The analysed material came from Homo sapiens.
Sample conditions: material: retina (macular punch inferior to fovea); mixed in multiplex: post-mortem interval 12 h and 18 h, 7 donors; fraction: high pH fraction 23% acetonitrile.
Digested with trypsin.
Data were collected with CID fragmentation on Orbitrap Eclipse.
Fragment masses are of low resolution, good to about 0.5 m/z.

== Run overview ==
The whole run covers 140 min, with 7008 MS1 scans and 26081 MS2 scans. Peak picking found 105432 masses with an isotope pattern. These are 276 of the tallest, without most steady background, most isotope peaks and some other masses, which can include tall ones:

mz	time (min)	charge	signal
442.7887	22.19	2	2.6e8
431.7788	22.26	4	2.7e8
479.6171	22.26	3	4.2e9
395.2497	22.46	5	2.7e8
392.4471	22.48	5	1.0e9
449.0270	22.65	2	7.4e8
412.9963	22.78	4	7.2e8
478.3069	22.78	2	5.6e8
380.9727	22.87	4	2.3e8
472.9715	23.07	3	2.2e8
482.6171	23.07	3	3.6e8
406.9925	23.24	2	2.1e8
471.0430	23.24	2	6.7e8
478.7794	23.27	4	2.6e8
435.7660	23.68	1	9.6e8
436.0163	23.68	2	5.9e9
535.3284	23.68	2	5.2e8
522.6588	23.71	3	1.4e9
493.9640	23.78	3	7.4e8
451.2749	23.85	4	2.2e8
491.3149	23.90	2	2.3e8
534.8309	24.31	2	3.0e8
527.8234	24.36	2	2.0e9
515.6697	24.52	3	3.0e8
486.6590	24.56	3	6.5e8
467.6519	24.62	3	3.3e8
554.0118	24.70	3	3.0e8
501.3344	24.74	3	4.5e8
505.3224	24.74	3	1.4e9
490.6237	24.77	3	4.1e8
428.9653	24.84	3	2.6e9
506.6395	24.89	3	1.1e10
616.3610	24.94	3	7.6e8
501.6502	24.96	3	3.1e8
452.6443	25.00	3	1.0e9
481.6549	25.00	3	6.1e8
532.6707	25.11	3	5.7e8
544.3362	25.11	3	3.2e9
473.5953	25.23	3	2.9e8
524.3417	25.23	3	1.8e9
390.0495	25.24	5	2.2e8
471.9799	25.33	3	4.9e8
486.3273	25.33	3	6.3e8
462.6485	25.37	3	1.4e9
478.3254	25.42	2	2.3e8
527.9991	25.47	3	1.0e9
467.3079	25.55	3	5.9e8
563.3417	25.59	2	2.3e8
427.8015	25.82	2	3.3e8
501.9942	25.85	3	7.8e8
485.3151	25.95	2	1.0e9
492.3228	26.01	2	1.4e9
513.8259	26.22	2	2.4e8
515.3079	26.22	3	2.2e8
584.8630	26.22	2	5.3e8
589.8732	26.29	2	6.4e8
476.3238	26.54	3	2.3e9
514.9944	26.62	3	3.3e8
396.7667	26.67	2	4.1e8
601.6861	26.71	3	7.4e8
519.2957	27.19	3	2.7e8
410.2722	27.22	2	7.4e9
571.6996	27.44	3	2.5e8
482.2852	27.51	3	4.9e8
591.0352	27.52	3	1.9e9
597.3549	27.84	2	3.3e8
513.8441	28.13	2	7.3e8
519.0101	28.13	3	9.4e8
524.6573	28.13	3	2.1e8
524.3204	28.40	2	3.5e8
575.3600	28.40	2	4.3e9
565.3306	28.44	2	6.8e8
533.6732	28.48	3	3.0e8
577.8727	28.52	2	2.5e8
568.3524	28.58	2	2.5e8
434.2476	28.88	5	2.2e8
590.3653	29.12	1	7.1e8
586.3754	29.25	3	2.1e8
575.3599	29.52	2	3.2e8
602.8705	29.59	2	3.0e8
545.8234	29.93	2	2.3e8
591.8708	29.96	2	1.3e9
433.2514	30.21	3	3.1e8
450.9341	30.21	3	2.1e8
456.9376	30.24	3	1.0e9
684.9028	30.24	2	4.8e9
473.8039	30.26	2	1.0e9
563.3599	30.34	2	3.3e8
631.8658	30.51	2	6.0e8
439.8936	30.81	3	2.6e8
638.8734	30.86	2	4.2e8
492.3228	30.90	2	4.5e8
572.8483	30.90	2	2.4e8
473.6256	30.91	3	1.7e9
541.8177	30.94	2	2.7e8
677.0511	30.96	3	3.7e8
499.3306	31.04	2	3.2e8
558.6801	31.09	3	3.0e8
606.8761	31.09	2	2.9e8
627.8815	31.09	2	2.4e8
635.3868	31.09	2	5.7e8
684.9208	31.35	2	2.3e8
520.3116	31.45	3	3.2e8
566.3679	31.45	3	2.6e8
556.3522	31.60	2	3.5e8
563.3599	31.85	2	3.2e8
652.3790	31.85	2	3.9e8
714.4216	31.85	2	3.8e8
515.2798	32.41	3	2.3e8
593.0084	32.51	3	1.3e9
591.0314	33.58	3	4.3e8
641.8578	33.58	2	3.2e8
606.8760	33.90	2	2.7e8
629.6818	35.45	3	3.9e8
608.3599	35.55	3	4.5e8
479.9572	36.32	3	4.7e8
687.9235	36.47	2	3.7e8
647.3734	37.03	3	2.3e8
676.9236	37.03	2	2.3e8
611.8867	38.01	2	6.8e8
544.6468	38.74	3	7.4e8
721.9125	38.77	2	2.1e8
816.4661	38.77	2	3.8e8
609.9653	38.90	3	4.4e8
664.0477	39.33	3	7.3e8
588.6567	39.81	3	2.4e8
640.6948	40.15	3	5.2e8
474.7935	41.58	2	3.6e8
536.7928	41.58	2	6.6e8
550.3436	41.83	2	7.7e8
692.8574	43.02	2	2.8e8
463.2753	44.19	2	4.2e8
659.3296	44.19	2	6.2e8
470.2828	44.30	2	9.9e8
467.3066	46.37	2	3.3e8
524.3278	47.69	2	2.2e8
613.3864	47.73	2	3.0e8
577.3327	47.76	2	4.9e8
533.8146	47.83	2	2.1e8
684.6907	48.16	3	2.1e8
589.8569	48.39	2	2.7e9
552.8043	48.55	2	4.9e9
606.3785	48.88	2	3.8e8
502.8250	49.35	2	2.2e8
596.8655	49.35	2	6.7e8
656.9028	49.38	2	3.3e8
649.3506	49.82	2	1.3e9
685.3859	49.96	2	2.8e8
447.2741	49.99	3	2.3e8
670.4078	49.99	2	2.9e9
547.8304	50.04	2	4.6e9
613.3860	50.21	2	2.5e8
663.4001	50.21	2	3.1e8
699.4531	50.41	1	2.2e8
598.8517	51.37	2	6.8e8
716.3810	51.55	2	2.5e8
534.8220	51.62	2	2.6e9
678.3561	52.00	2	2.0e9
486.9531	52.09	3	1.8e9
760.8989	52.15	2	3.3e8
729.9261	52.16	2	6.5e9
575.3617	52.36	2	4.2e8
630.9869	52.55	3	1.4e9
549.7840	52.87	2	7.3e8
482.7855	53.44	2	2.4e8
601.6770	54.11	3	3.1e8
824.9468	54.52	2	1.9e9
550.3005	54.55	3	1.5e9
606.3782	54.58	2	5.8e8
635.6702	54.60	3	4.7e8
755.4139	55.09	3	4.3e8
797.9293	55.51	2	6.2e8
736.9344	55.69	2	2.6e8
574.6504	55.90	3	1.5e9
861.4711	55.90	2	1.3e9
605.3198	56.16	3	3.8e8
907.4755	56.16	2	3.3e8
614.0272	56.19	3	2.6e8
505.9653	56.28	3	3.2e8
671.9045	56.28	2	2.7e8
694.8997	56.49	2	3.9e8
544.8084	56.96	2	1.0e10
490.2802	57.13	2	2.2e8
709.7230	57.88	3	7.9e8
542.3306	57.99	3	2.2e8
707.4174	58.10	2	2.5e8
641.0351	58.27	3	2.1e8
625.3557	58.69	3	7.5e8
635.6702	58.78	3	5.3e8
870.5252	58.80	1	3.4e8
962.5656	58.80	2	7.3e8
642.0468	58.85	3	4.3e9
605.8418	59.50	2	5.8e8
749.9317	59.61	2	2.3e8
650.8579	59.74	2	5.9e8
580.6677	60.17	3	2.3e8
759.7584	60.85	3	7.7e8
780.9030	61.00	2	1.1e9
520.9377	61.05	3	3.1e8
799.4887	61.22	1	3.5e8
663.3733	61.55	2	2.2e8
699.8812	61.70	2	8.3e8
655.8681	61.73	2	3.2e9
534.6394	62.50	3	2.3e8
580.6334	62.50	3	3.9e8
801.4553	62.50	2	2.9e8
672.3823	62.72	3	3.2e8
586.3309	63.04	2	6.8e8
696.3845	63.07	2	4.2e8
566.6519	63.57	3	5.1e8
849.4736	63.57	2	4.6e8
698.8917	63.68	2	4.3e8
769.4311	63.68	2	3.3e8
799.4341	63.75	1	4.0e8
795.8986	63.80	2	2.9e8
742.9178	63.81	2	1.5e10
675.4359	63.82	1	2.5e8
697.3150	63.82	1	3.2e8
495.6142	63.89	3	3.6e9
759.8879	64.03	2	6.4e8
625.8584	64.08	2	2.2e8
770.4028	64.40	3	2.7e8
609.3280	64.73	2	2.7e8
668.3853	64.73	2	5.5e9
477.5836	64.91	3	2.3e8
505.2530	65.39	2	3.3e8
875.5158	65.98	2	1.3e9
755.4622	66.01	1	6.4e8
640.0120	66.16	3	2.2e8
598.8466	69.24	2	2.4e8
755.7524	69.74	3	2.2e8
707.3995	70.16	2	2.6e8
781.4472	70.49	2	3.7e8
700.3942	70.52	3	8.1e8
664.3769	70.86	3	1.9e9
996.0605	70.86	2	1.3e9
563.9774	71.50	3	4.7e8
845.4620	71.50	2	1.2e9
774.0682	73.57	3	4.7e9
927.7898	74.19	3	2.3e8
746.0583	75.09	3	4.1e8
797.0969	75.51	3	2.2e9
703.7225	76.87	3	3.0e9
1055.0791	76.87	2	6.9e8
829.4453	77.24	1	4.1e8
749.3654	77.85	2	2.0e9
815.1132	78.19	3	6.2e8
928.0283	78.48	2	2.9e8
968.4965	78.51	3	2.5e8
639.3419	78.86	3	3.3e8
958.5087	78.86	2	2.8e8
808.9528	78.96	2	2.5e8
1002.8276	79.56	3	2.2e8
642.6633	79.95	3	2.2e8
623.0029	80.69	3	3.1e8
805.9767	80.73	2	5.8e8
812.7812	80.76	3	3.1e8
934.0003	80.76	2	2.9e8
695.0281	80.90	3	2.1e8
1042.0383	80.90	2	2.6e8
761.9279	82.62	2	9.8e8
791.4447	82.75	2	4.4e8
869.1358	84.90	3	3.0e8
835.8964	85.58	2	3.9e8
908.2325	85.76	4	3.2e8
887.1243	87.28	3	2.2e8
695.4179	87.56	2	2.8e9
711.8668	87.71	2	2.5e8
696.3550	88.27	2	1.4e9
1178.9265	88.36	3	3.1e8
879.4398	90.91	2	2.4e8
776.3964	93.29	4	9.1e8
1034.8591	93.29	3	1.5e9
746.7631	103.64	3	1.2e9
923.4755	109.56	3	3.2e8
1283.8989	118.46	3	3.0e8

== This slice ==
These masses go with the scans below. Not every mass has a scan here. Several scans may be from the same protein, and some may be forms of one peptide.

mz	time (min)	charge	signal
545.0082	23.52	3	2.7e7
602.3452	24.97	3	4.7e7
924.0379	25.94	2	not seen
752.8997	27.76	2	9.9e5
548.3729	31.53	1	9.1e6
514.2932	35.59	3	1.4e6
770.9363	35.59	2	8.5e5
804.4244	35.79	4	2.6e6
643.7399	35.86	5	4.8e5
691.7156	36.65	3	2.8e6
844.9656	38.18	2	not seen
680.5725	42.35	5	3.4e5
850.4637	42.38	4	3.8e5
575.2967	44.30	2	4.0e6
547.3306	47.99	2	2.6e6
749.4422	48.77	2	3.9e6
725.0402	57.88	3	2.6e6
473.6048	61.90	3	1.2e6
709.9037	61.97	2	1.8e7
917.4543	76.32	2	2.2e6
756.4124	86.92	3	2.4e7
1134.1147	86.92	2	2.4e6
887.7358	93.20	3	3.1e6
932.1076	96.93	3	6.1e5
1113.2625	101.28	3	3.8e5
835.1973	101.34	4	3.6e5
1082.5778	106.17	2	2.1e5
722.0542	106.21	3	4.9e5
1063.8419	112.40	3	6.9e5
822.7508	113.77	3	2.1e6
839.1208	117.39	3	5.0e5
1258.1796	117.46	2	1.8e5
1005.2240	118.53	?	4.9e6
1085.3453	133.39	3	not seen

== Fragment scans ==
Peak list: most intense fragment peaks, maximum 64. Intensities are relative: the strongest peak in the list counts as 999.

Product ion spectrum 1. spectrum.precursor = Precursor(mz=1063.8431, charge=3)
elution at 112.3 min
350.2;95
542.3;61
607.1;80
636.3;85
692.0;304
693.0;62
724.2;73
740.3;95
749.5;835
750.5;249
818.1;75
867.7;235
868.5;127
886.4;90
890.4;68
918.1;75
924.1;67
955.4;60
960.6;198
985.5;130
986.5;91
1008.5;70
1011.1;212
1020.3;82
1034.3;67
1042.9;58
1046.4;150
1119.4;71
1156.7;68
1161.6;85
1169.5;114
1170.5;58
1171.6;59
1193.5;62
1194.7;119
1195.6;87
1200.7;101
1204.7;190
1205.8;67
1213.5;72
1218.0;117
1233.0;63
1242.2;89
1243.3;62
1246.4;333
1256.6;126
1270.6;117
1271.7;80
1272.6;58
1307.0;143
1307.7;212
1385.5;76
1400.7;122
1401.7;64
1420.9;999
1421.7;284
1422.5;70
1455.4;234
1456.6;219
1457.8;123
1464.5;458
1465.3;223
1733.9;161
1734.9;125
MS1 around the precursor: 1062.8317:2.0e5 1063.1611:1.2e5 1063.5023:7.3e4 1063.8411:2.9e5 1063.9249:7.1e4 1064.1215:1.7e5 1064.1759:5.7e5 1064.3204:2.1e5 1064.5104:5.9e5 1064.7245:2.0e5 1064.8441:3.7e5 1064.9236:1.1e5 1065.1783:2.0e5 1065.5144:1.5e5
Rank 1: [TMTpro]-MEAIPC[Carbamidomethyl]VVGDEEVWTSDVQYQVSPF
P(correct): 0.90
Protein: Delta-1-pyrroline-5-carboxylate dehydrogenase, mitochondrial (ALDH4A1, P30038)
Peaks accounted for: 350.2: y3+ | 636.3: b3+ | 740.3: y6+ | 749.5: b4+ | 750.5: b4+ M+1 | 818.1: b12++ | 867.7: b13++ | 868.5: y7+ | 960.6: b14++ | 1011.1: b15++ | 1161.6: b18++ | 1169.5: y10+ | 1170.5: y10+ M+1 | 1204.7: b8+ | 1205.8: b8+ M+1 | 1270.6: y11+ | 1271.7: y11+ M+1 | 1420.9: b22++ | 1455.4: b23-H2O++ | 1464.5: b23++ | 1733.9: b13+ | 1734.9: b13+ M+1

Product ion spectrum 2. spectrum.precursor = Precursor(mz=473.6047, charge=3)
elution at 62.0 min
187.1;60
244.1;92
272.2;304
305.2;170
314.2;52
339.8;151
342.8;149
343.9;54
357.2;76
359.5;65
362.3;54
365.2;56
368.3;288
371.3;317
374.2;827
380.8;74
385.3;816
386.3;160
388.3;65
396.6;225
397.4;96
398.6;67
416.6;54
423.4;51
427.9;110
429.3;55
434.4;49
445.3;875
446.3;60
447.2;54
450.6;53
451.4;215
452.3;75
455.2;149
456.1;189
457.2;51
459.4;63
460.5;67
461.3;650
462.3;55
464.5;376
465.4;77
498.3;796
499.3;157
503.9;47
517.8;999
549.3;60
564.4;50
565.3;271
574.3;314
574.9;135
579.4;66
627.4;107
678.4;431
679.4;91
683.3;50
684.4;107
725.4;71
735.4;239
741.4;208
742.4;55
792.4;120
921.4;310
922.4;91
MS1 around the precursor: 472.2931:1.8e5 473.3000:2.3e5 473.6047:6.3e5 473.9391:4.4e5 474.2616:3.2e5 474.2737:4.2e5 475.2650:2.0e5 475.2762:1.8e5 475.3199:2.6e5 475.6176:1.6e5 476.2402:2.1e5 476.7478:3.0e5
Rank 1: [TMTpro]-EMLGGEIIPR
P(correct): 0.99
Protein: DNA damage-binding protein 1 (DDB1, Q16531)
Peaks accounted for: 272.2: y2+ | 305.2: y5-H2O++ | 314.2: y5++ | 339.8: b3++ | 342.8: y6++ | 368.3: y3-NH3+ or b4++ | 371.3: y7++ | 385.3: y3+ | 386.3: y3+ M+1 | 396.6: b5++ | 427.9: y8++ | 434.4: b1+ | 461.3: b6++ | 498.3: y4+ | 499.3: y4+ M+1 | 517.8: b7++ | 565.3: b2+ | 574.3: b8++ | 627.4: y5+ | 678.4: b3+ | 679.4: b3+ M+1 | 684.4: y6+ | 735.4: b4+ | 741.4: y7+ | 742.4: y7+ M+1 | 792.4: b5+ | 921.4: b6+ | 922.4: b6+ M+1

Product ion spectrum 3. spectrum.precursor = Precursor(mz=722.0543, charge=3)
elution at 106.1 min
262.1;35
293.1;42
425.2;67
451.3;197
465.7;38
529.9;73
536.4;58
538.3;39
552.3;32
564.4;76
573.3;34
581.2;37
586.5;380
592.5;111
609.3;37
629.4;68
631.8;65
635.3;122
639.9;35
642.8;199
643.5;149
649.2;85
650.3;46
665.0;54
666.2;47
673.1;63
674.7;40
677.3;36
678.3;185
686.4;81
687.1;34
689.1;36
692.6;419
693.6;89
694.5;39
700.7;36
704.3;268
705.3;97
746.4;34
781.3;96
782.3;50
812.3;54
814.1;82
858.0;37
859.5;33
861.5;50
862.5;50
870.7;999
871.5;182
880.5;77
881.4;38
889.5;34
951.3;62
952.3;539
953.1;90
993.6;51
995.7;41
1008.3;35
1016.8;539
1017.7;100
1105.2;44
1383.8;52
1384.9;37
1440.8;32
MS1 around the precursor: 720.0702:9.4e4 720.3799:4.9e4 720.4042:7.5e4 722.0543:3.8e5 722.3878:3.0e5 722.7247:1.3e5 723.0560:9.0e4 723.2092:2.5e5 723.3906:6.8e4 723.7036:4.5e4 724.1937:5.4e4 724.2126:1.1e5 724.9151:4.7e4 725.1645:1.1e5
Rank 1: [TMTpro]-ASEPGLAQLLVDQIYEN
P(correct): 0.90
Protein: Heat shock protein 75 kDa, mitochondrial (TRAP1, Q12931)
Peaks accounted for: 262.1: y2+ | 425.2: y3+ | 529.9: b8++ | 538.3: y4+ | 564.4: a3+ | 586.5: b9++ | 592.5: b3+ | 642.8: b10++ | 649.2: y5-NH3+ | 650.3: y5-NH3+ M+1 | 692.6: b11++ | 746.4: b5+ | 781.3: y6+ | 782.3: y6+ M+1 | 814.1: b13++ | 859.5: b6+ | 870.7: b14++ | 880.5: y7+ | 881.4: y7+ M+1 | 952.3: b15++ | 993.6: y8+ | 1016.8: b16++ | 1383.8: b11+ | 1384.9: b11+ M+1

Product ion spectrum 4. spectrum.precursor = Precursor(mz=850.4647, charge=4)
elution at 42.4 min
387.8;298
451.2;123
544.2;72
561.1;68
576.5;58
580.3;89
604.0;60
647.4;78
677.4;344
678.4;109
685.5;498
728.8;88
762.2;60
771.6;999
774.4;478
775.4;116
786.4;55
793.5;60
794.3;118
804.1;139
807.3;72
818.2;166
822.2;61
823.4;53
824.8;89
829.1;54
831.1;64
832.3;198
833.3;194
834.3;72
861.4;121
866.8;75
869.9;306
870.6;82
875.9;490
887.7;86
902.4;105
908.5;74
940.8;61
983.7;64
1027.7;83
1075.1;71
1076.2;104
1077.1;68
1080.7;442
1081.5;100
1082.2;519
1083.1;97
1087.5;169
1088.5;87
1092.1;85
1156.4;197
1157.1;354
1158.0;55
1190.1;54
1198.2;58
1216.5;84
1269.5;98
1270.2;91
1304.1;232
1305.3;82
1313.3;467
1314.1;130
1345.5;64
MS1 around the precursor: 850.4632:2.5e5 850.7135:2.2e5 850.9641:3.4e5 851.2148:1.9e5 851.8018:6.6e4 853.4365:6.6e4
Rank 1: [TMTpro]-EK[TMTpro]TPSPK[TMTpro]EEDEEPESPPEK[TMTpro]
P(correct): 0.99
Protein: Nuclear ubiquitous casein and cyclin-dependent kinase substrate 1 (NUCKS1, Q9H1E3)
Peaks accounted for: 387.8: y4++ | 451.2: y1+ | 544.2: y7++ | 576.5: b5++ | 580.3: y2+ | 677.4: y3+ | 678.4: y3+ M+1 | 685.5: b10+++ | 771.6: b12+++ | 774.4: y4+ | 775.4: y4+ M+1 | 786.4: y11-H2O++ | 804.1: b13+++ | 861.4: y5+ | 875.9: b15+++ | 1027.7: b10++ | 1076.2: y13++ | 1087.5: y7+ | 1088.5: y7+ M+1 | 1092.1: b11++ | 1157.1: b12++ | 1216.5: y8+ | 1269.5: b14++ | 1304.1: b15-H2O++ | 1313.3: b15++

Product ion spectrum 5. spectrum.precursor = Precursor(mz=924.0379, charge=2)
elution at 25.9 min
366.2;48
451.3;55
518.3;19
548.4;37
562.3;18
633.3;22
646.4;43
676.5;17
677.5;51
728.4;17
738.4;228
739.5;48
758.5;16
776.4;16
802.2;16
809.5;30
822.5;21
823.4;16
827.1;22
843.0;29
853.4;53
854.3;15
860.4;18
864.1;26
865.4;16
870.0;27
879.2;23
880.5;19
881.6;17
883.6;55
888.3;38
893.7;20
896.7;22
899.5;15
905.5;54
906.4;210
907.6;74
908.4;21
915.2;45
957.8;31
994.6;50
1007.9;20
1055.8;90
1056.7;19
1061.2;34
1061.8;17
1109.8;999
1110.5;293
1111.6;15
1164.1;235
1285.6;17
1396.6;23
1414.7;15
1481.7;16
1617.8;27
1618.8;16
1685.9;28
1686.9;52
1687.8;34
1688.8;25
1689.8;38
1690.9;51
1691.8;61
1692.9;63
Rank 1: [TMTpro]-QEK[TMTpro]DGTEK[TMTpro]
P(correct): 0.98
Protein: High mobility group protein HMG-I/HMG-Y (HMGA1, P17096)
Peaks accounted for: 451.3: y1+ | 738.4: y4+ | 739.5: y4+ M+1 | 853.4: y5+ | 854.3: y5+ M+1 | 915.2: precursor-H2O++ | 994.6: b3+ | 1109.8: b4+

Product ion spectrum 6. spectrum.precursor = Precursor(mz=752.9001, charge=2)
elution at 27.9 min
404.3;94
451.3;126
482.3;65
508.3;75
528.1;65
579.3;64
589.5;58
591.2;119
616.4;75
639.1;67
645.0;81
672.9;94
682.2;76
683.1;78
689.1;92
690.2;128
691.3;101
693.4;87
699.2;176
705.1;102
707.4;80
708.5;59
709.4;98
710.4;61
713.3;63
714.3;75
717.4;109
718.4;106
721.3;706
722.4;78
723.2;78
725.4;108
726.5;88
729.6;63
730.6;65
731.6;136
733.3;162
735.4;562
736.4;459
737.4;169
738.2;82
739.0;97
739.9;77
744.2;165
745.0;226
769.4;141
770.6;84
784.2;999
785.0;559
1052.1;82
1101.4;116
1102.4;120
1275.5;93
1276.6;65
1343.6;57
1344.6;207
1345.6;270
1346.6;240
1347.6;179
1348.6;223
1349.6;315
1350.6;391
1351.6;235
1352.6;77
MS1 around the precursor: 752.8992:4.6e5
Rank 1: [TMTpro]-VC[Carbamidomethyl]GDSSSGK[TMTpro]
P(correct): 0.90
Protein: Photoreceptor-specific nuclear receptor (NR2E3, Q9Y5X4)
Peaks accounted for: 404.3: b1+ | 451.3: y1+ | 508.3: y2+ | 682.2: y4+ | 744.2: precursor-H2O++ | 769.4: y5+ | 1101.4: y8+

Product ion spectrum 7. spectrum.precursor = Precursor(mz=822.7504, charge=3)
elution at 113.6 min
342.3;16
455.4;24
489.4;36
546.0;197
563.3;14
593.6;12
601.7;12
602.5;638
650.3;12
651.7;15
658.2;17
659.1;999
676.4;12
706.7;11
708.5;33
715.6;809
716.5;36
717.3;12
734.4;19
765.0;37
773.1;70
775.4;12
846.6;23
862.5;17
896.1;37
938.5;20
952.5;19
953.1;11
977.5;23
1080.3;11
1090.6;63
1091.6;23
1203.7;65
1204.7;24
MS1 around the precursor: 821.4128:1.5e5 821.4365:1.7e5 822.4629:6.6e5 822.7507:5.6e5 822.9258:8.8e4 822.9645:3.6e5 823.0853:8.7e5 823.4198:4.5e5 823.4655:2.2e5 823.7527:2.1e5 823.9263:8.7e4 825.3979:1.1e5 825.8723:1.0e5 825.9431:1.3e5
Rank 1: [TMTpro]-NYFEN[Deamidated]TDILIYVIDSADR
P(correct): 0.30
Not ruled out: [TMTpro]-N[Deamidated]YFENTDILIYVIDSADR (0.25)
The fragments leave the site open.
Protein: ADP-ribosylation factor-like protein 3 (ARL3, P36405), if the peptide is right
Peaks accounted for, assuming the first: 546.0: y5-NH3+ | 708.5: b9++ | 765.0: b10++ | 846.6: b11++ | 896.1: b12++

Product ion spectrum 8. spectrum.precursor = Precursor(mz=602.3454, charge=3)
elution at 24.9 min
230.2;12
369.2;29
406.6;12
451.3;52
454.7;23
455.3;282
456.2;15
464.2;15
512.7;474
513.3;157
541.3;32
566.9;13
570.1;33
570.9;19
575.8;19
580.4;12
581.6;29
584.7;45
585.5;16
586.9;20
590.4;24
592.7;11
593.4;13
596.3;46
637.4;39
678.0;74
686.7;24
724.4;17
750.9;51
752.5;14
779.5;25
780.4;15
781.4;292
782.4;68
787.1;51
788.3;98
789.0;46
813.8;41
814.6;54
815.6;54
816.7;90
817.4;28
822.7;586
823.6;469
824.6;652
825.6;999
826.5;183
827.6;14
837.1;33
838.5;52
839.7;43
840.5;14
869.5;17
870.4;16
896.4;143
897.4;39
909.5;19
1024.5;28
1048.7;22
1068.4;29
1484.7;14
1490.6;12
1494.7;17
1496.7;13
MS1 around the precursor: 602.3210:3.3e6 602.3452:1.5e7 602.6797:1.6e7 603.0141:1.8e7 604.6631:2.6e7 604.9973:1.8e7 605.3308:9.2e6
Rank 1: [TMTpro]-K[TMTpro]GDDGSGEK[TMTpro]
P(correct): 0.99
Protein: Scaffold attachment factor B1 (SAFB, Q15424)
Peaks accounted for: 369.2: b1++ | 451.3: y1+ | 455.3: b3++ | 512.7: b4++ | 541.3: b5++ | 596.3: precursor-H2O+++ | 637.4: y3+ | 678.0: b8++ | 724.4: y4+ | 781.4: y5+ | 782.4: y5+ M+1 | 896.4: y6+ | 897.4: y6+ M+1 | 1024.5: b4+ | 1068.4: y8+

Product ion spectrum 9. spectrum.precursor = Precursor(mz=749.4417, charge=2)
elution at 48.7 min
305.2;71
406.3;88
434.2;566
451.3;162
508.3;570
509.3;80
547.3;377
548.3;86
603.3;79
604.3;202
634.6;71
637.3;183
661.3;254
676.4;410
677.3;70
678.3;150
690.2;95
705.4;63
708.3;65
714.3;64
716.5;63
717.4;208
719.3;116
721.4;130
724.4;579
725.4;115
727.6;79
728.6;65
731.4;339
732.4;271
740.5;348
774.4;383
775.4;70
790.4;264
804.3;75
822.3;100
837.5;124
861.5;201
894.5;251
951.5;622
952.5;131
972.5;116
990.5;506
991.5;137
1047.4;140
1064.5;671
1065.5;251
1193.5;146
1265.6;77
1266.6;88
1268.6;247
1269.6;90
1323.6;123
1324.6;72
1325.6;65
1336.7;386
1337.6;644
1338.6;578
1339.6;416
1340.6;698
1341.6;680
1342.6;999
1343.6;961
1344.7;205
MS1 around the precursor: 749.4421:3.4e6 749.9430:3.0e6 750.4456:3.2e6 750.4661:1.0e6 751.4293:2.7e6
Rank 1: [TMTpro]-ELGGLSEGK[TMTpro]
P(correct): 0.99
Protein: Prostaglandin reductase 3 (PTGR3, Q8N4Q0)
Peaks accounted for: 406.3: a1+ | 434.2: b1+ | 451.3: y1+ | 508.3: y2+ | 509.3: y2+ M+1 | 547.3: b2+ | 548.3: b2+ M+1 | 604.3: b3+ | 637.3: y3+ | 661.3: b4+ | 724.4: y4+ | 725.4: y4+ M+1 | 740.5: precursor-H2O++ | 774.4: b5+ | 775.4: b5+ M+1 | 837.5: y5+ | 861.5: b6+ | 894.5: y6+ | 951.5: y7+ | 952.5: y7+ M+1 | 972.5: b7-H2O+ | 990.5: b7+ | 991.5: b7+ M+1 | 1064.5: y8+ | 1065.5: y8+ M+1

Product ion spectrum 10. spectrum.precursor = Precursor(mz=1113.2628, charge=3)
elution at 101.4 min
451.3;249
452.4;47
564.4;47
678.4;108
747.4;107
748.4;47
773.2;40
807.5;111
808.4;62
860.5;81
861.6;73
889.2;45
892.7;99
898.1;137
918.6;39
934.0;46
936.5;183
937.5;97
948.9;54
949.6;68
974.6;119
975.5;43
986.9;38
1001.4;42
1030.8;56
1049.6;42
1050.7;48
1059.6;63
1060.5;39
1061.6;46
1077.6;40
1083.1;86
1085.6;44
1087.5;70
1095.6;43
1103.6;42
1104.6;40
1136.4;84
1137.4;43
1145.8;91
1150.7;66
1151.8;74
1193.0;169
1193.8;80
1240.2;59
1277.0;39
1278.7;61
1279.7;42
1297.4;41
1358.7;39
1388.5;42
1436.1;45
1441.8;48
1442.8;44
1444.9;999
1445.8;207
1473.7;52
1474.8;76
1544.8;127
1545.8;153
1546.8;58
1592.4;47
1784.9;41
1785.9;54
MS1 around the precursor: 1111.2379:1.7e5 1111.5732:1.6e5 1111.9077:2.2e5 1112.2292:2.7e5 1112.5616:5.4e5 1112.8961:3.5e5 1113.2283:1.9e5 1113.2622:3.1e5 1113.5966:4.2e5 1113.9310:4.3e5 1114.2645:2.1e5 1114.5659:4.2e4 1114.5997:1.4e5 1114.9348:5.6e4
Rank 1: [TMTpro]-DDVILNEPSADAPAALYQTIEENIK[TMTpro]
P(correct): 0.99
Protein: Integral membrane protein 2B (ITM2B, Q9Y287)
Peaks accounted for: 451.3: y1+ | 452.4: y1+ M+1 | 564.4: y2+ | 678.4: y3+ | 747.4: b4+ | 748.4: b4+ M+1 | 807.5: y4+ | 808.4: y4+ M+1 | 860.5: b5+ | 892.7: b15++ | 918.6: y5-H2O+ | 936.5: y5+ | 937.5: y5+ M+1 | 974.6: b6+ | 975.5: b6+ M+1 | 1030.8: b17++ | 1049.6: y6+ | 1103.6: b7+ | 1136.4: b19-H2O++ | 1150.7: y7+ | 1278.7: y8+ | 1279.7: y8+ M+1 | 1358.7: b10+ | 1441.8: y9+ | 1442.8: y9+ M+1 | 1473.7: b11+ | 1544.8: b12+

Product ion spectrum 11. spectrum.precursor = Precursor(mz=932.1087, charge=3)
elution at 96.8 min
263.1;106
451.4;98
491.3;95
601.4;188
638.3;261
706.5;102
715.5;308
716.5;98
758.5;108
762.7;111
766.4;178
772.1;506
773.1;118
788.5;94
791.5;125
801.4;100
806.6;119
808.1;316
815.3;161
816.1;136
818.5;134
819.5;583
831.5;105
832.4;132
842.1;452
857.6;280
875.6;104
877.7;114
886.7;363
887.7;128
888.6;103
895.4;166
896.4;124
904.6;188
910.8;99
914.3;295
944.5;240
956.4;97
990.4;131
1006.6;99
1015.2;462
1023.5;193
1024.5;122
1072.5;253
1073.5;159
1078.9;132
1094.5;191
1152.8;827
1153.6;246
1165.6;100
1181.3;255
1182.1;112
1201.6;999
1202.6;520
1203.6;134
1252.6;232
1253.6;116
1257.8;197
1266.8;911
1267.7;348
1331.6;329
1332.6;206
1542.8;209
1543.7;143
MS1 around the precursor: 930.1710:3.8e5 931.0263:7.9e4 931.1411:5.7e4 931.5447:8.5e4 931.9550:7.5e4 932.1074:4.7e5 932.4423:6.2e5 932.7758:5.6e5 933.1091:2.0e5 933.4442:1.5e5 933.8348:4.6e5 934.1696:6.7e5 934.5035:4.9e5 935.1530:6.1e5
Rank 1: [TMTpro]-M[Oxidation]YTDIQEPMLSAAQEQFGGNPF
P(correct): 0.99
Protein: Ubiquilin-1 (UBQLN1, Q9UMX0)
Peaks accounted for: 263.1: y2+ | 491.3: y5+ | 638.3: y6+ | 715.5: b9++ | 766.4: y7+ | 772.1: b10++ | 806.6: b11-H2O++ | 831.5: b4+ | 842.1: b12-H2O++ | 877.7: b13-H2O++ | 886.7: b13++ | 895.4: y8+ | 944.5: b5+ | 1015.2: b15++ | 1023.5: y9+ | 1024.5: y9+ M+1 | 1072.5: b6+ | 1073.5: b6+ M+1 | 1078.9: b16++ | 1094.5: y10+ | 1152.8: b17++ | 1165.6: y11+ | 1181.3: b18++ | 1201.6: b7+ | 1202.6: b7+ M+1 | 1252.6: y12+ | 1253.6: y12+ M+1 | 1257.8: b20-H2O++ | 1266.8: b20++ | 1542.8: b10+ | 1543.7: b10+ M+1

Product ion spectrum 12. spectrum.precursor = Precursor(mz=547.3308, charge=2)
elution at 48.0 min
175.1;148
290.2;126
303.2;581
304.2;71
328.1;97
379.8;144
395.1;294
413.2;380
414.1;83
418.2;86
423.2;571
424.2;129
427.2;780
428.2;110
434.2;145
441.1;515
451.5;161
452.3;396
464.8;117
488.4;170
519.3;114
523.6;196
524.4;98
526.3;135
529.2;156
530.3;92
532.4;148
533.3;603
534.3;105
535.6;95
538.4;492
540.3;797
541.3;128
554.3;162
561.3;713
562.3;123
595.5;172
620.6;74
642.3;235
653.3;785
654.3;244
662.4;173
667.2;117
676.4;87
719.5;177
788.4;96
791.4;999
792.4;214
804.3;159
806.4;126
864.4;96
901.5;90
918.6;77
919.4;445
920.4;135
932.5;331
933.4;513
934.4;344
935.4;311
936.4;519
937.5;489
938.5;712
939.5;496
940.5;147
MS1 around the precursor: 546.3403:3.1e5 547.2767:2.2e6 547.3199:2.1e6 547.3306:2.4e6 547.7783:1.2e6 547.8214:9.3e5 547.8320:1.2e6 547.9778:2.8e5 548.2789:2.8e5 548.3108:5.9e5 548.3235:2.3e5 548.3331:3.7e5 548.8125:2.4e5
Rank 1: [TMTpro]-LDSVSLR
P(correct): 0.90
Protein: Collectin-12 (COLEC12, Q5KU26)
Peaks accounted for: 175.1: y1+ | 418.2: b1+ | 533.3: b2+ | 534.3: b2+ M+1 | 538.4: precursor-H2O++ | 561.3: y5+ | 562.3: y5+ M+1 | 620.6: b3+ | 676.4: y6+ | 719.5: b4+ | 788.4: b5-H2O+ | 806.4: b5+ | 901.5: b6-H2O+ | 919.4: b6+ | 920.4: b6+ M+1

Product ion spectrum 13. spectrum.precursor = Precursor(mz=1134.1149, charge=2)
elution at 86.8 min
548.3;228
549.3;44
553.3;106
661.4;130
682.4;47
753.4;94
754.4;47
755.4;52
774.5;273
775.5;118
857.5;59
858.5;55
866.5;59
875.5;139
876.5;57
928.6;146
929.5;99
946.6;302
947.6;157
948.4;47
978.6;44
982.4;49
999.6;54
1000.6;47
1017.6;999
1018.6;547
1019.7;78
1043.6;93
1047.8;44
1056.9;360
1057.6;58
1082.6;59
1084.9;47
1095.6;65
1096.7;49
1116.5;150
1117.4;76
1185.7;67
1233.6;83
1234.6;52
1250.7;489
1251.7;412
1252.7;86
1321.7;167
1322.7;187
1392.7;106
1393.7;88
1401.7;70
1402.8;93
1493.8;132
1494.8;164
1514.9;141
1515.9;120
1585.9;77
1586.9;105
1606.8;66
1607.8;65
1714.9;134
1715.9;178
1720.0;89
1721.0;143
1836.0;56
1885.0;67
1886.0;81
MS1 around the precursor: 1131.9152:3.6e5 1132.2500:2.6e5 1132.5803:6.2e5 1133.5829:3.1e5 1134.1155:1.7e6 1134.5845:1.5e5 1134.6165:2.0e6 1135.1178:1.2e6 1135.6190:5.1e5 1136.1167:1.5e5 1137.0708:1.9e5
Rank 1: [TMTpro]-QDLLTAAPASEIAEGLNLH
P(correct): 0.99
Protein: ADP-ribosylation factor-like protein 3 (ARL3, P36405)
Peaks accounted for: 548.3: b2+ | 549.3: b2+ M+1 | 553.3: y5+ | 661.4: b3+ | 682.4: y6+ | 753.4: y7+ | 754.4: y7+ M+1 | 774.5: b4+ | 775.5: b4+ M+1 | 857.5: b5-H2O+ | 866.5: y8+ | 875.5: b5+ | 876.5: b5+ M+1 | 928.6: b6-H2O+ | 946.6: b6+ | 947.6: b6+ M+1 | 978.6: y9-NH3+ | 999.6: b7-H2O+ | 1017.6: b7+ | 1018.6: b7+ M+1 | 1082.6: y10+ | 1185.7: b9+ | 1233.6: y12-NH3+ | 1234.6: y12-NH3+ M+1 | 1250.7: y12+ | 1251.7: y12+ M+1 | 1321.7: y13+ | 1392.7: y14+ | 1393.7: y14+ M+1 | 1401.7: b11+ | 1493.8: y15+ | 1514.9: b12+ | 1515.9: b12+ M+1 | 1585.9: b13+ | 1606.8: y16+ | 1607.8: y16+ M+1 | 1714.9: b14+ | 1720.0: y17+ | 1885.0: b16+ | 1886.0: b16+ M+1

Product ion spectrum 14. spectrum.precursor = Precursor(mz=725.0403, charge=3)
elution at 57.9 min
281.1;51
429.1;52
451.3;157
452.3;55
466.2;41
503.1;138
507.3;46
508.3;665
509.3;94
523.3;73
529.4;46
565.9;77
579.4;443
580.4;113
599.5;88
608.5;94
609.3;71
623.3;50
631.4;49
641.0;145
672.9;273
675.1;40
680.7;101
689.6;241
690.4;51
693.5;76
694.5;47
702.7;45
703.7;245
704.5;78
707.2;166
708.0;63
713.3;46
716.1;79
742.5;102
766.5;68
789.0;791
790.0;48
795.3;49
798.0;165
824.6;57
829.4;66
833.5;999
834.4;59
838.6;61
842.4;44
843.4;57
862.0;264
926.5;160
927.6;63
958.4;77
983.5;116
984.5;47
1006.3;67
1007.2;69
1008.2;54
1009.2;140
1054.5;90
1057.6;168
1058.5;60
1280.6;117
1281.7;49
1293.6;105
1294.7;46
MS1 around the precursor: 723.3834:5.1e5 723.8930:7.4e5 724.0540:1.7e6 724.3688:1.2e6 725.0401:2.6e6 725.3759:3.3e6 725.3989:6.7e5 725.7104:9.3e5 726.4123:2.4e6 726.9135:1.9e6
Rank 1: [TMTpro]-NNDFYVTGESYAGK[TMTpro]
P(correct): 0.99
Protein: Probable serine carboxypeptidase CPVL (CPVL, Q9H3G5)
Peaks accounted for: 451.3: y1+ | 452.3: y1+ M+1 | 508.3: y2+ or y7++ | 579.4: y3+ | 580.4: y3+ M+1 | 599.5: b8-H2O++ or y9-H2O++ | 608.5: y9++ or b8++ | 631.4: b3-NH3+ | 672.9: b9++ | 742.5: y4+ | 789.0: b11-H2O++ | 795.3: b4+ | 798.0: b11++ | 829.4: y5+ | 833.5: b12++ | 862.0: b13++ | 1057.6: b6+ | 1058.5: b6+ M+1

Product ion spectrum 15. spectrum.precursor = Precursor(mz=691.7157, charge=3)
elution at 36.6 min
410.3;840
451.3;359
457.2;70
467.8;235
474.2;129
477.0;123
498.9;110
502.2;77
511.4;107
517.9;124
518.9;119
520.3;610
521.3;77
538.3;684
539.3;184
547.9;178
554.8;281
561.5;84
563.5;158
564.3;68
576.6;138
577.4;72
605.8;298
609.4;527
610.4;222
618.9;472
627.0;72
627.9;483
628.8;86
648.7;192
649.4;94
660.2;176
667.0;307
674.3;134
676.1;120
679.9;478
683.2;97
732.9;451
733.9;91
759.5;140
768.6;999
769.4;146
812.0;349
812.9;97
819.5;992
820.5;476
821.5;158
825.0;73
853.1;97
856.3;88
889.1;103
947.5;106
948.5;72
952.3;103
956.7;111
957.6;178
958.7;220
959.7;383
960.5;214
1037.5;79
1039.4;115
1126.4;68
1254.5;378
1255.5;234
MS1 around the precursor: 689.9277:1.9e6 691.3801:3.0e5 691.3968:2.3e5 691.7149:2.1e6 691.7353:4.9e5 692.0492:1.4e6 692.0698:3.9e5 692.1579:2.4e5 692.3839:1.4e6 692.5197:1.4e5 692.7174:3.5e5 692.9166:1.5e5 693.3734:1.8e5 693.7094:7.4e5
Rank 1: [Acetyl]-SESSSK[TMTpro]SSQPLASK[TMTpro]
P(correct): 0.99
Protein: High mobility group protein HMG-I/HMG-Y (HMGA1, P17096)
Peaks accounted for: 410.3: y5++ | 451.3: y1+ | 474.2: y6++ | 477.0: b6++ | 502.2: b5-H2O+ | 511.4: b7-H2O++ | 517.9: y7++ | 520.3: b7++ | 538.3: y2+ | 539.3: y2+ M+1 | 547.9: y10+++ | 554.8: b8-H2O++ | 561.5: y8++ | 605.8: y12+++ | 609.4: y3+ | 610.4: y3+ M+1 | 618.9: b9-H2O++ | 627.9: b9++ | 732.9: b11++ | 759.5: b12-H2O++ | 768.6: b12++ | 812.0: b13++ | 819.5: y5+ | 820.5: y5+ M+1 | 947.5: y6+ | 948.5: y6+ M+1 | 952.3: b6+ | 1039.4: b7+ | 1126.4: b8+ | 1254.5: b9+ | 1255.5: b9+ M+1

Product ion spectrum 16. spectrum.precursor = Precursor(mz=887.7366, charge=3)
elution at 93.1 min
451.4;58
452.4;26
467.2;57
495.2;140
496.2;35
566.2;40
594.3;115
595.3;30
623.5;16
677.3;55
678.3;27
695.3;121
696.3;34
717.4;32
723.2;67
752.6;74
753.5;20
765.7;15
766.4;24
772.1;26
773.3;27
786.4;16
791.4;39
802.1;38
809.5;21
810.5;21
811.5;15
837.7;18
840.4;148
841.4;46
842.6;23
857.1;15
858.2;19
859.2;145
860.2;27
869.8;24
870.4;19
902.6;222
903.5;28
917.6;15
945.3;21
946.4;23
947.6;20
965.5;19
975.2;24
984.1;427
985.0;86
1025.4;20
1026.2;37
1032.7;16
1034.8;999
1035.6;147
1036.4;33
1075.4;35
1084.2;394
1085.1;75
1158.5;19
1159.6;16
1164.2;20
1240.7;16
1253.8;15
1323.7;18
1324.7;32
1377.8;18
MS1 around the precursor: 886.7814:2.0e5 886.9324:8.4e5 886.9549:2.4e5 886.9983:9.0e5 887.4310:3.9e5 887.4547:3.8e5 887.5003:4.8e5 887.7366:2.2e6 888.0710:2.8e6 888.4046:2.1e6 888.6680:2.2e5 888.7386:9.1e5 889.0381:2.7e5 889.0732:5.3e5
Rank 1: unassigned

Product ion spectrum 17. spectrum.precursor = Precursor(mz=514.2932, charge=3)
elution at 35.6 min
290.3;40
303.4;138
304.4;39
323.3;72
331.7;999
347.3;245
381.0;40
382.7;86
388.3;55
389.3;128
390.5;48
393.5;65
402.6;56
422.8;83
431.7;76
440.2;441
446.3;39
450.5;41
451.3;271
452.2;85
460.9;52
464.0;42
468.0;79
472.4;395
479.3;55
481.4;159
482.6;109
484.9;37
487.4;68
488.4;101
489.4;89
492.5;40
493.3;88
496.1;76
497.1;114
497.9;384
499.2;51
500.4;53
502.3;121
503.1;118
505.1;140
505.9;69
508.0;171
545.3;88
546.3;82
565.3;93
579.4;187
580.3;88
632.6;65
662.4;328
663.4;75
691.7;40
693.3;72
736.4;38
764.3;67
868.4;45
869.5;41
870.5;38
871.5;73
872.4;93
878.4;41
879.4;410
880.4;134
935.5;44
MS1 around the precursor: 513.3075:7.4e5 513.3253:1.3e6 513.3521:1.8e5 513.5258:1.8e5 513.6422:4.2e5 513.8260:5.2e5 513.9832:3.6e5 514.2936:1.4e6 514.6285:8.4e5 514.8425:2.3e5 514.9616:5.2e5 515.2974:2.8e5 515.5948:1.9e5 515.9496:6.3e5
Rank 1: [TMTpro]-M[Oxidation]LQADPNK[TMTpro]
P(correct): 0.99
Protein: RNA-splicing ligase RtcB homolog (RTCB, Q9Y3I0)
Peaks accounted for: 331.7: y3++ | 382.7: b4++ | 389.3: y4++ | 440.2: b5++ | 451.3: y1+ | 545.3: y7++ | 565.3: y2+ or b2+ | 662.4: y3+ | 663.4: y3+ M+1 | 693.3: b3+ | 764.3: b4+ | 879.4: b5+ | 880.4: b5+ M+1

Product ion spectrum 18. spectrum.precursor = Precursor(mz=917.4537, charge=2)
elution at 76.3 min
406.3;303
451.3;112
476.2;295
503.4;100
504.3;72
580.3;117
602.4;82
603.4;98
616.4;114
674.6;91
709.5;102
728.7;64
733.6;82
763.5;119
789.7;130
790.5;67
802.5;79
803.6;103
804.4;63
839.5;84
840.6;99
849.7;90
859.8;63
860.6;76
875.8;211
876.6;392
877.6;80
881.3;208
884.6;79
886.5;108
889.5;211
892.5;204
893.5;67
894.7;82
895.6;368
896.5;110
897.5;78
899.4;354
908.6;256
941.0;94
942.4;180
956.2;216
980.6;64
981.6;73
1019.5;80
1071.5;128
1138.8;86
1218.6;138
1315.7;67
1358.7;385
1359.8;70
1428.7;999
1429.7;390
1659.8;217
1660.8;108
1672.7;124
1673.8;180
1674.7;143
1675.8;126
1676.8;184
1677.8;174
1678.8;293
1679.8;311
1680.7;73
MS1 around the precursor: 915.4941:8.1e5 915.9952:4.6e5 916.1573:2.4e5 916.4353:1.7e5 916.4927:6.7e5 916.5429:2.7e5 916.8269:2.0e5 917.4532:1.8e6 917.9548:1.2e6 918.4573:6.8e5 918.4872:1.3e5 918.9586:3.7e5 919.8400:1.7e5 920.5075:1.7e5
Rank 1: [TMTpro]-TPLFETYSDWDR
P(correct): 0.99
Protein: Myotubularin-related protein 10 (MTMR10, Q9NXD2)
Peaks accounted for: 406.3: b1+ | 476.2: y3+ | 503.4: b2+ | 616.4: b3+ | 763.5: b4+ | 892.5: b5+ | 893.5: b5+ M+1 | 908.6: precursor-H2O++ | 942.4: y7+ | 1071.5: y8+ | 1218.6: y9+ | 1358.7: b9+ | 1359.8: b9+ M+1 | 1428.7: y11+ | 1429.7: y11+ M+1 | 1659.8: b11+ | 1660.8: b11+ M+1

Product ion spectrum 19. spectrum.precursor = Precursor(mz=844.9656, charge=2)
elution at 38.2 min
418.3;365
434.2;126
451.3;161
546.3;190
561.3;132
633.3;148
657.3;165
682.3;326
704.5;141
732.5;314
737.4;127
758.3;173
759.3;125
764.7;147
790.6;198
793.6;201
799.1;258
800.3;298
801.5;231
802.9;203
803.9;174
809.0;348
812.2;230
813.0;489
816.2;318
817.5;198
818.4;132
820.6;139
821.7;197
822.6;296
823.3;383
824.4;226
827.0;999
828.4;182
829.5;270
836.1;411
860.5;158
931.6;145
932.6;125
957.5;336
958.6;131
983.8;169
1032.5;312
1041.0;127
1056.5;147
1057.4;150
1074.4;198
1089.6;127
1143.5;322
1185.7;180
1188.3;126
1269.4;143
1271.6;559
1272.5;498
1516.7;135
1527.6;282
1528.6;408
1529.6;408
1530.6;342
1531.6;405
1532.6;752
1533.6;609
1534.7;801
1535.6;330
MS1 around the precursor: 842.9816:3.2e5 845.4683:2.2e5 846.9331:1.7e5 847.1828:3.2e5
Rank 1: [TMTpro]-LQSVQATGPSSPGR
P(correct): 0.99
Protein: Colorectal mutant cancer protein (MCC, P23508)
Peaks accounted for: 418.3: b1+ | 546.3: b2+ | 633.3: b3+ | 657.3: y7+ | 732.5: b4+ | 758.3: y8+ | 829.5: y9+ | 836.1: precursor-H2O++ | 860.5: b5+ | 931.6: b6+ | 957.5: y10+ | 958.6: y10+ M+1 | 1032.5: b7+ | 1056.5: y11+ | 1089.6: b8+ | 1143.5: y12+ | 1271.6: y13+ | 1272.5: y13+ M+1

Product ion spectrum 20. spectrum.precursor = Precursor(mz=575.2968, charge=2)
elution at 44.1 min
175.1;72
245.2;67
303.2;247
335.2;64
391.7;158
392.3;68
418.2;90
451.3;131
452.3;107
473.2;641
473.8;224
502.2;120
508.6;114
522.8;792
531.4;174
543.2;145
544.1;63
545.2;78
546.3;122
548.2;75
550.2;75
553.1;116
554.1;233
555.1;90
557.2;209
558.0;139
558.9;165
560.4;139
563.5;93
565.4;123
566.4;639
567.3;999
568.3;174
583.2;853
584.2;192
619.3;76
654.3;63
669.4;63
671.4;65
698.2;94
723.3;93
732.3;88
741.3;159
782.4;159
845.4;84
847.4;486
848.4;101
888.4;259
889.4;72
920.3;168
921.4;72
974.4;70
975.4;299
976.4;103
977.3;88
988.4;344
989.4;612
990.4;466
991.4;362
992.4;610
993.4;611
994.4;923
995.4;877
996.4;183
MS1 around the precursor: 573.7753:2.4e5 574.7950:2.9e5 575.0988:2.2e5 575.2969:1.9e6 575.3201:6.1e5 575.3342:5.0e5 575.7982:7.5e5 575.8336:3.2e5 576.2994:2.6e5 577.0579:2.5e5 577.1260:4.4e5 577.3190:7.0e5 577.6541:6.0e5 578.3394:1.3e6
Rank 1: [TMTpro]-FDSSFSR
P(correct): 0.99
Protein: Zinc finger protein 22 (ZNF22, P17026)
Peaks accounted for: 175.1: y1+ | 245.2: y2-NH3+ | 392.3: y3-NH3+ | 550.2: b2-NH3+ | 566.4: precursor-H2O++ | 567.3: b2+ | 568.3: b2+ M+1 | 583.2: y5+ | 584.2: y5+ M+1 | 654.3: b3+ | 698.2: y6+ | 723.3: b4-H2O+ | 741.3: b4+ | 888.4: b5+ | 889.4: b5+ M+1 | 975.4: b6+ | 976.4: b6+ M+1

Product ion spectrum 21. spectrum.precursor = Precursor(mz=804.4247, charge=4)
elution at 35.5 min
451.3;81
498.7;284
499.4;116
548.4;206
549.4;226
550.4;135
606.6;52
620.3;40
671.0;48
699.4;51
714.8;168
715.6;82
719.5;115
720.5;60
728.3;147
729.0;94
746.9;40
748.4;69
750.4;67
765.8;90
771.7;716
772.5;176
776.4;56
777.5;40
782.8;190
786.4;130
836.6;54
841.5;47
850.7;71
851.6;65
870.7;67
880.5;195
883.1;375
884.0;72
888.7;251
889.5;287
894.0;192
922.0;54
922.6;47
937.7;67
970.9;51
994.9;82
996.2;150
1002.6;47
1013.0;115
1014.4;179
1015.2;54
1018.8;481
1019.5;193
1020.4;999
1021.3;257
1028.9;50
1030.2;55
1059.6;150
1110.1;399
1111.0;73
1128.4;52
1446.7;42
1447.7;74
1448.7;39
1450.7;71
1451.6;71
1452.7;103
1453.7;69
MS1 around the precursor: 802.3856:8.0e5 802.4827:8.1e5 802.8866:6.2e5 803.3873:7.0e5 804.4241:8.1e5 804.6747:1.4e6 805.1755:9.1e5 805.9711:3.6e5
Rank 1: [TMTpro]-SGK[TMTpro]N[Deamidated]SQEDSEDSEDK[TMTpro]DVK[TMTpro]
P(correct): 0.95
Protein: Nuclear ubiquitous casein and cyclin-dependent kinase substrate 1 (NUCKS1, Q9H1E3)
Peaks accounted for: 451.3: y1+ | 498.7: b4++ | 549.4: y4++ | 606.6: b6++ | 671.0: b7++ | 728.3: b8++ | 771.7: b9++ | 836.6: b10++ | 880.5: y10++ | 889.5: b16+++ | 894.0: b11++ | 937.7: b12++ | 1059.6: b14++ | 1110.1: y14++

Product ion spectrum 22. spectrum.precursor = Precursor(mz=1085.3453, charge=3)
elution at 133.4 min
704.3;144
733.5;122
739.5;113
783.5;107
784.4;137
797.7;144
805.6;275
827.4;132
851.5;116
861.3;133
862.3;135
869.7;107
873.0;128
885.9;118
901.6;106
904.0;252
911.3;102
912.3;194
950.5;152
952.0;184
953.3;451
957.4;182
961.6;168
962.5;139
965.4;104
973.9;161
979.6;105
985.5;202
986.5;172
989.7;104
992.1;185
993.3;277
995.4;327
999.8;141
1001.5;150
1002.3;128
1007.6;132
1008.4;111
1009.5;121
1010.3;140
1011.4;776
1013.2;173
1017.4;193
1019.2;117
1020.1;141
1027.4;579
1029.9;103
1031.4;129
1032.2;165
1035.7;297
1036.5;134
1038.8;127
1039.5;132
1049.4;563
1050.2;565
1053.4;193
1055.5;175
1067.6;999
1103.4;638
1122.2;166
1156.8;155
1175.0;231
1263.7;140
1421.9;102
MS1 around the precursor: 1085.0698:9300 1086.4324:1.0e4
Rank 1: no peptide assigned

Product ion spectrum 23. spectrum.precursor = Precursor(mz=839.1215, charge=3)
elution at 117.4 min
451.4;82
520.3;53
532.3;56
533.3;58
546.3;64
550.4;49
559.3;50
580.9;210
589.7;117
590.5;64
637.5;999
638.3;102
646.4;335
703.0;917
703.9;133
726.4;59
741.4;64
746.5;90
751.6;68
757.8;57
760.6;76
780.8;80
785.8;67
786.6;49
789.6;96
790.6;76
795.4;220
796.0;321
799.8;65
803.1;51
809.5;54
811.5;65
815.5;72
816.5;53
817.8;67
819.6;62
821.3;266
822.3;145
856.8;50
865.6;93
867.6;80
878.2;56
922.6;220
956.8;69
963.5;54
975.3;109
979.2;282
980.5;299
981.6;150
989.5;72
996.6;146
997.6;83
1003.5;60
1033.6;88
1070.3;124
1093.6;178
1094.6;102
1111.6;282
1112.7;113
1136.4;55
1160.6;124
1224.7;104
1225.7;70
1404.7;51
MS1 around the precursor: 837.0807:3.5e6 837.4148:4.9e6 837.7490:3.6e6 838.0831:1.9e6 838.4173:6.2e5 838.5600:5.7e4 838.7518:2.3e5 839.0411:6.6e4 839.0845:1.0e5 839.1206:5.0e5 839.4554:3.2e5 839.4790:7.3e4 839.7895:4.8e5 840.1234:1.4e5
Rank 1: [TMTpro]-NTPETDESLIDPNILSLNIL
P(correct): 0.90
Protein: Kinesin-like protein KIF1A (KIF1A, Q12756)
Peaks accounted for: 520.3: b2+ | 559.3: y5+ | 646.4: b9++ | 703.0: b10++ | 746.5: b4+ | 760.6: b11++ | 922.6: b14++ | 979.2: b15++ | 996.6: y9+ | 997.6: y9+ M+1 | 1070.3: b17-H2O++ | 1093.6: y10-H2O+ | 1094.6: y10-H2O+ M+1 | 1111.6: y10+ | 1112.7: y10+ M+1 | 1136.4: b18++ | 1160.6: b8-H2O+ | 1224.7: y11+ | 1225.7: y11+ M+1 | 1404.7: b10+

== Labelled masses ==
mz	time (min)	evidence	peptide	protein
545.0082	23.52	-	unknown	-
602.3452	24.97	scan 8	[TMTpro]-K[TMTpro]GDDGSGEK[TMTpro]	SAFB
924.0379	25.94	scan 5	[TMTpro]-QEK[TMTpro]DGTEK[TMTpro]	HMGA1
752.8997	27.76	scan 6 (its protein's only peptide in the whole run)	[TMTpro]-VC[Carbamidomethyl]GDSSSGK[TMTpro]	NR2E3 (rests on one peptide)
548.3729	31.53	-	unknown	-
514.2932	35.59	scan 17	[TMTpro]-M[Oxidation]LQADPNK[TMTpro]	RTCB
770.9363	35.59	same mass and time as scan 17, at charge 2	[TMTpro]-M[Oxidation]LQADPNK[TMTpro]	RTCB
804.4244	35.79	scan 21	[TMTpro]-SGK[TMTpro]N[Deamidated]SQEDSEDSEDK[TMTpro]DVK[TMTpro]	NUCKS1
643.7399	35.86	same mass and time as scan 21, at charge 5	[TMTpro]-SGK[TMTpro]N[Deamidated]SQEDSEDSEDK[TMTpro]DVK[TMTpro]	NUCKS1
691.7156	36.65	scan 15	[Acetyl]-SESSSK[TMTpro]SSQPLASK[TMTpro]	HMGA1
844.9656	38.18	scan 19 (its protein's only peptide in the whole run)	[TMTpro]-LQSVQATGPSSPGR	MCC (rests on one peptide)
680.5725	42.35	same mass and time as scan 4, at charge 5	[TMTpro]-EK[TMTpro]TPSPK[TMTpro]EEDEEPESPPEK[TMTpro]	NUCKS1
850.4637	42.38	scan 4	[TMTpro]-EK[TMTpro]TPSPK[TMTpro]EEDEEPESPPEK[TMTpro]	NUCKS1
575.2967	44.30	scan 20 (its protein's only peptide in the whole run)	[TMTpro]-FDSSFSR	ZNF22 (rests on one peptide)
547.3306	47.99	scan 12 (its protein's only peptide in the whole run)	[TMTpro]-LDSVSLR	COLEC12 (rests on one peptide)
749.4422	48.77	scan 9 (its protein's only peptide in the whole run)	[TMTpro]-ELGGLSEGK[TMTpro]	PTGR3 (rests on one peptide)
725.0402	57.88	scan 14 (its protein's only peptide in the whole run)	[TMTpro]-NNDFYVTGESYAGK[TMTpro]	CPVL (rests on one peptide)
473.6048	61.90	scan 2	[TMTpro]-EMLGGEIIPR	DDB1
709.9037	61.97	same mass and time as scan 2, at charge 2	[TMTpro]-EMLGGEIIPR	DDB1
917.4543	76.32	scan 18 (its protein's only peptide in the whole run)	[TMTpro]-TPLFETYSDWDR	MTMR10 (rests on one peptide)
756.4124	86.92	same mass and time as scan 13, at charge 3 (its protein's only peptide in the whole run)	[TMTpro]-QDLLTAAPASEIAEGLNLH	ARL3 (rests on one peptide)
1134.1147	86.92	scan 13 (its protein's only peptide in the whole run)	[TMTpro]-QDLLTAAPASEIAEGLNLH	ARL3 (rests on one peptide)
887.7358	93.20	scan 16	unknown	-
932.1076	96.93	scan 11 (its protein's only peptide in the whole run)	[TMTpro]-M[Oxidation]YTDIQEPMLSAAQEQFGGNPF	UBQLN1 (rests on one peptide)
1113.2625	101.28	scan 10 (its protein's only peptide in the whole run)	[TMTpro]-DDVILNEPSADAPAALYQTIEENIK[TMTpro]	ITM2B (rests on one peptide)
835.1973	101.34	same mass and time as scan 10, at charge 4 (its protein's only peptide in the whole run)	[TMTpro]-DDVILNEPSADAPAALYQTIEENIK[TMTpro]	ITM2B (rests on one peptide)
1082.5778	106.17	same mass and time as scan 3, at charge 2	[TMTpro]-ASEPGLAQLLVDQIYEN	TRAP1
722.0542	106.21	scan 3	[TMTpro]-ASEPGLAQLLVDQIYEN	TRAP1
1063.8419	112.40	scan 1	[TMTpro]-MEAIPC[Carbamidomethyl]VVGDEEVWTSDVQYQVSPF	ALDH4A1
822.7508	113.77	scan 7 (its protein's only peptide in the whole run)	[TMTpro]-NYFEN[Deamidated]TDILIYVIDSADR (only a guess)	ARL3, if the peptide is right (rests on one peptide)
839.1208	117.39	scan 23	[TMTpro]-NTPETDESLIDPNILSLNIL	KIF1A
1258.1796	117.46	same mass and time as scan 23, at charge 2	[TMTpro]-NTPETDESLIDPNILSLNIL	KIF1A
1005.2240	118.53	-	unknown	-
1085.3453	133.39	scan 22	unknown	-

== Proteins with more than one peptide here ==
- Scans 4 and 21: 2 peptides of Nuclear ubiquitous casein and cyclin-dependent kinase substrate 1 (NUCKS1, Q9H1E3). These scans cover residues 50-67 and 200-218 of its 243 residues.
- Scans 5 and 15: 2 peptides of High mobility group protein HMG-I/HMG-Y (HMGA1, P17096). These scans cover residues 2-23 of its 107 residues.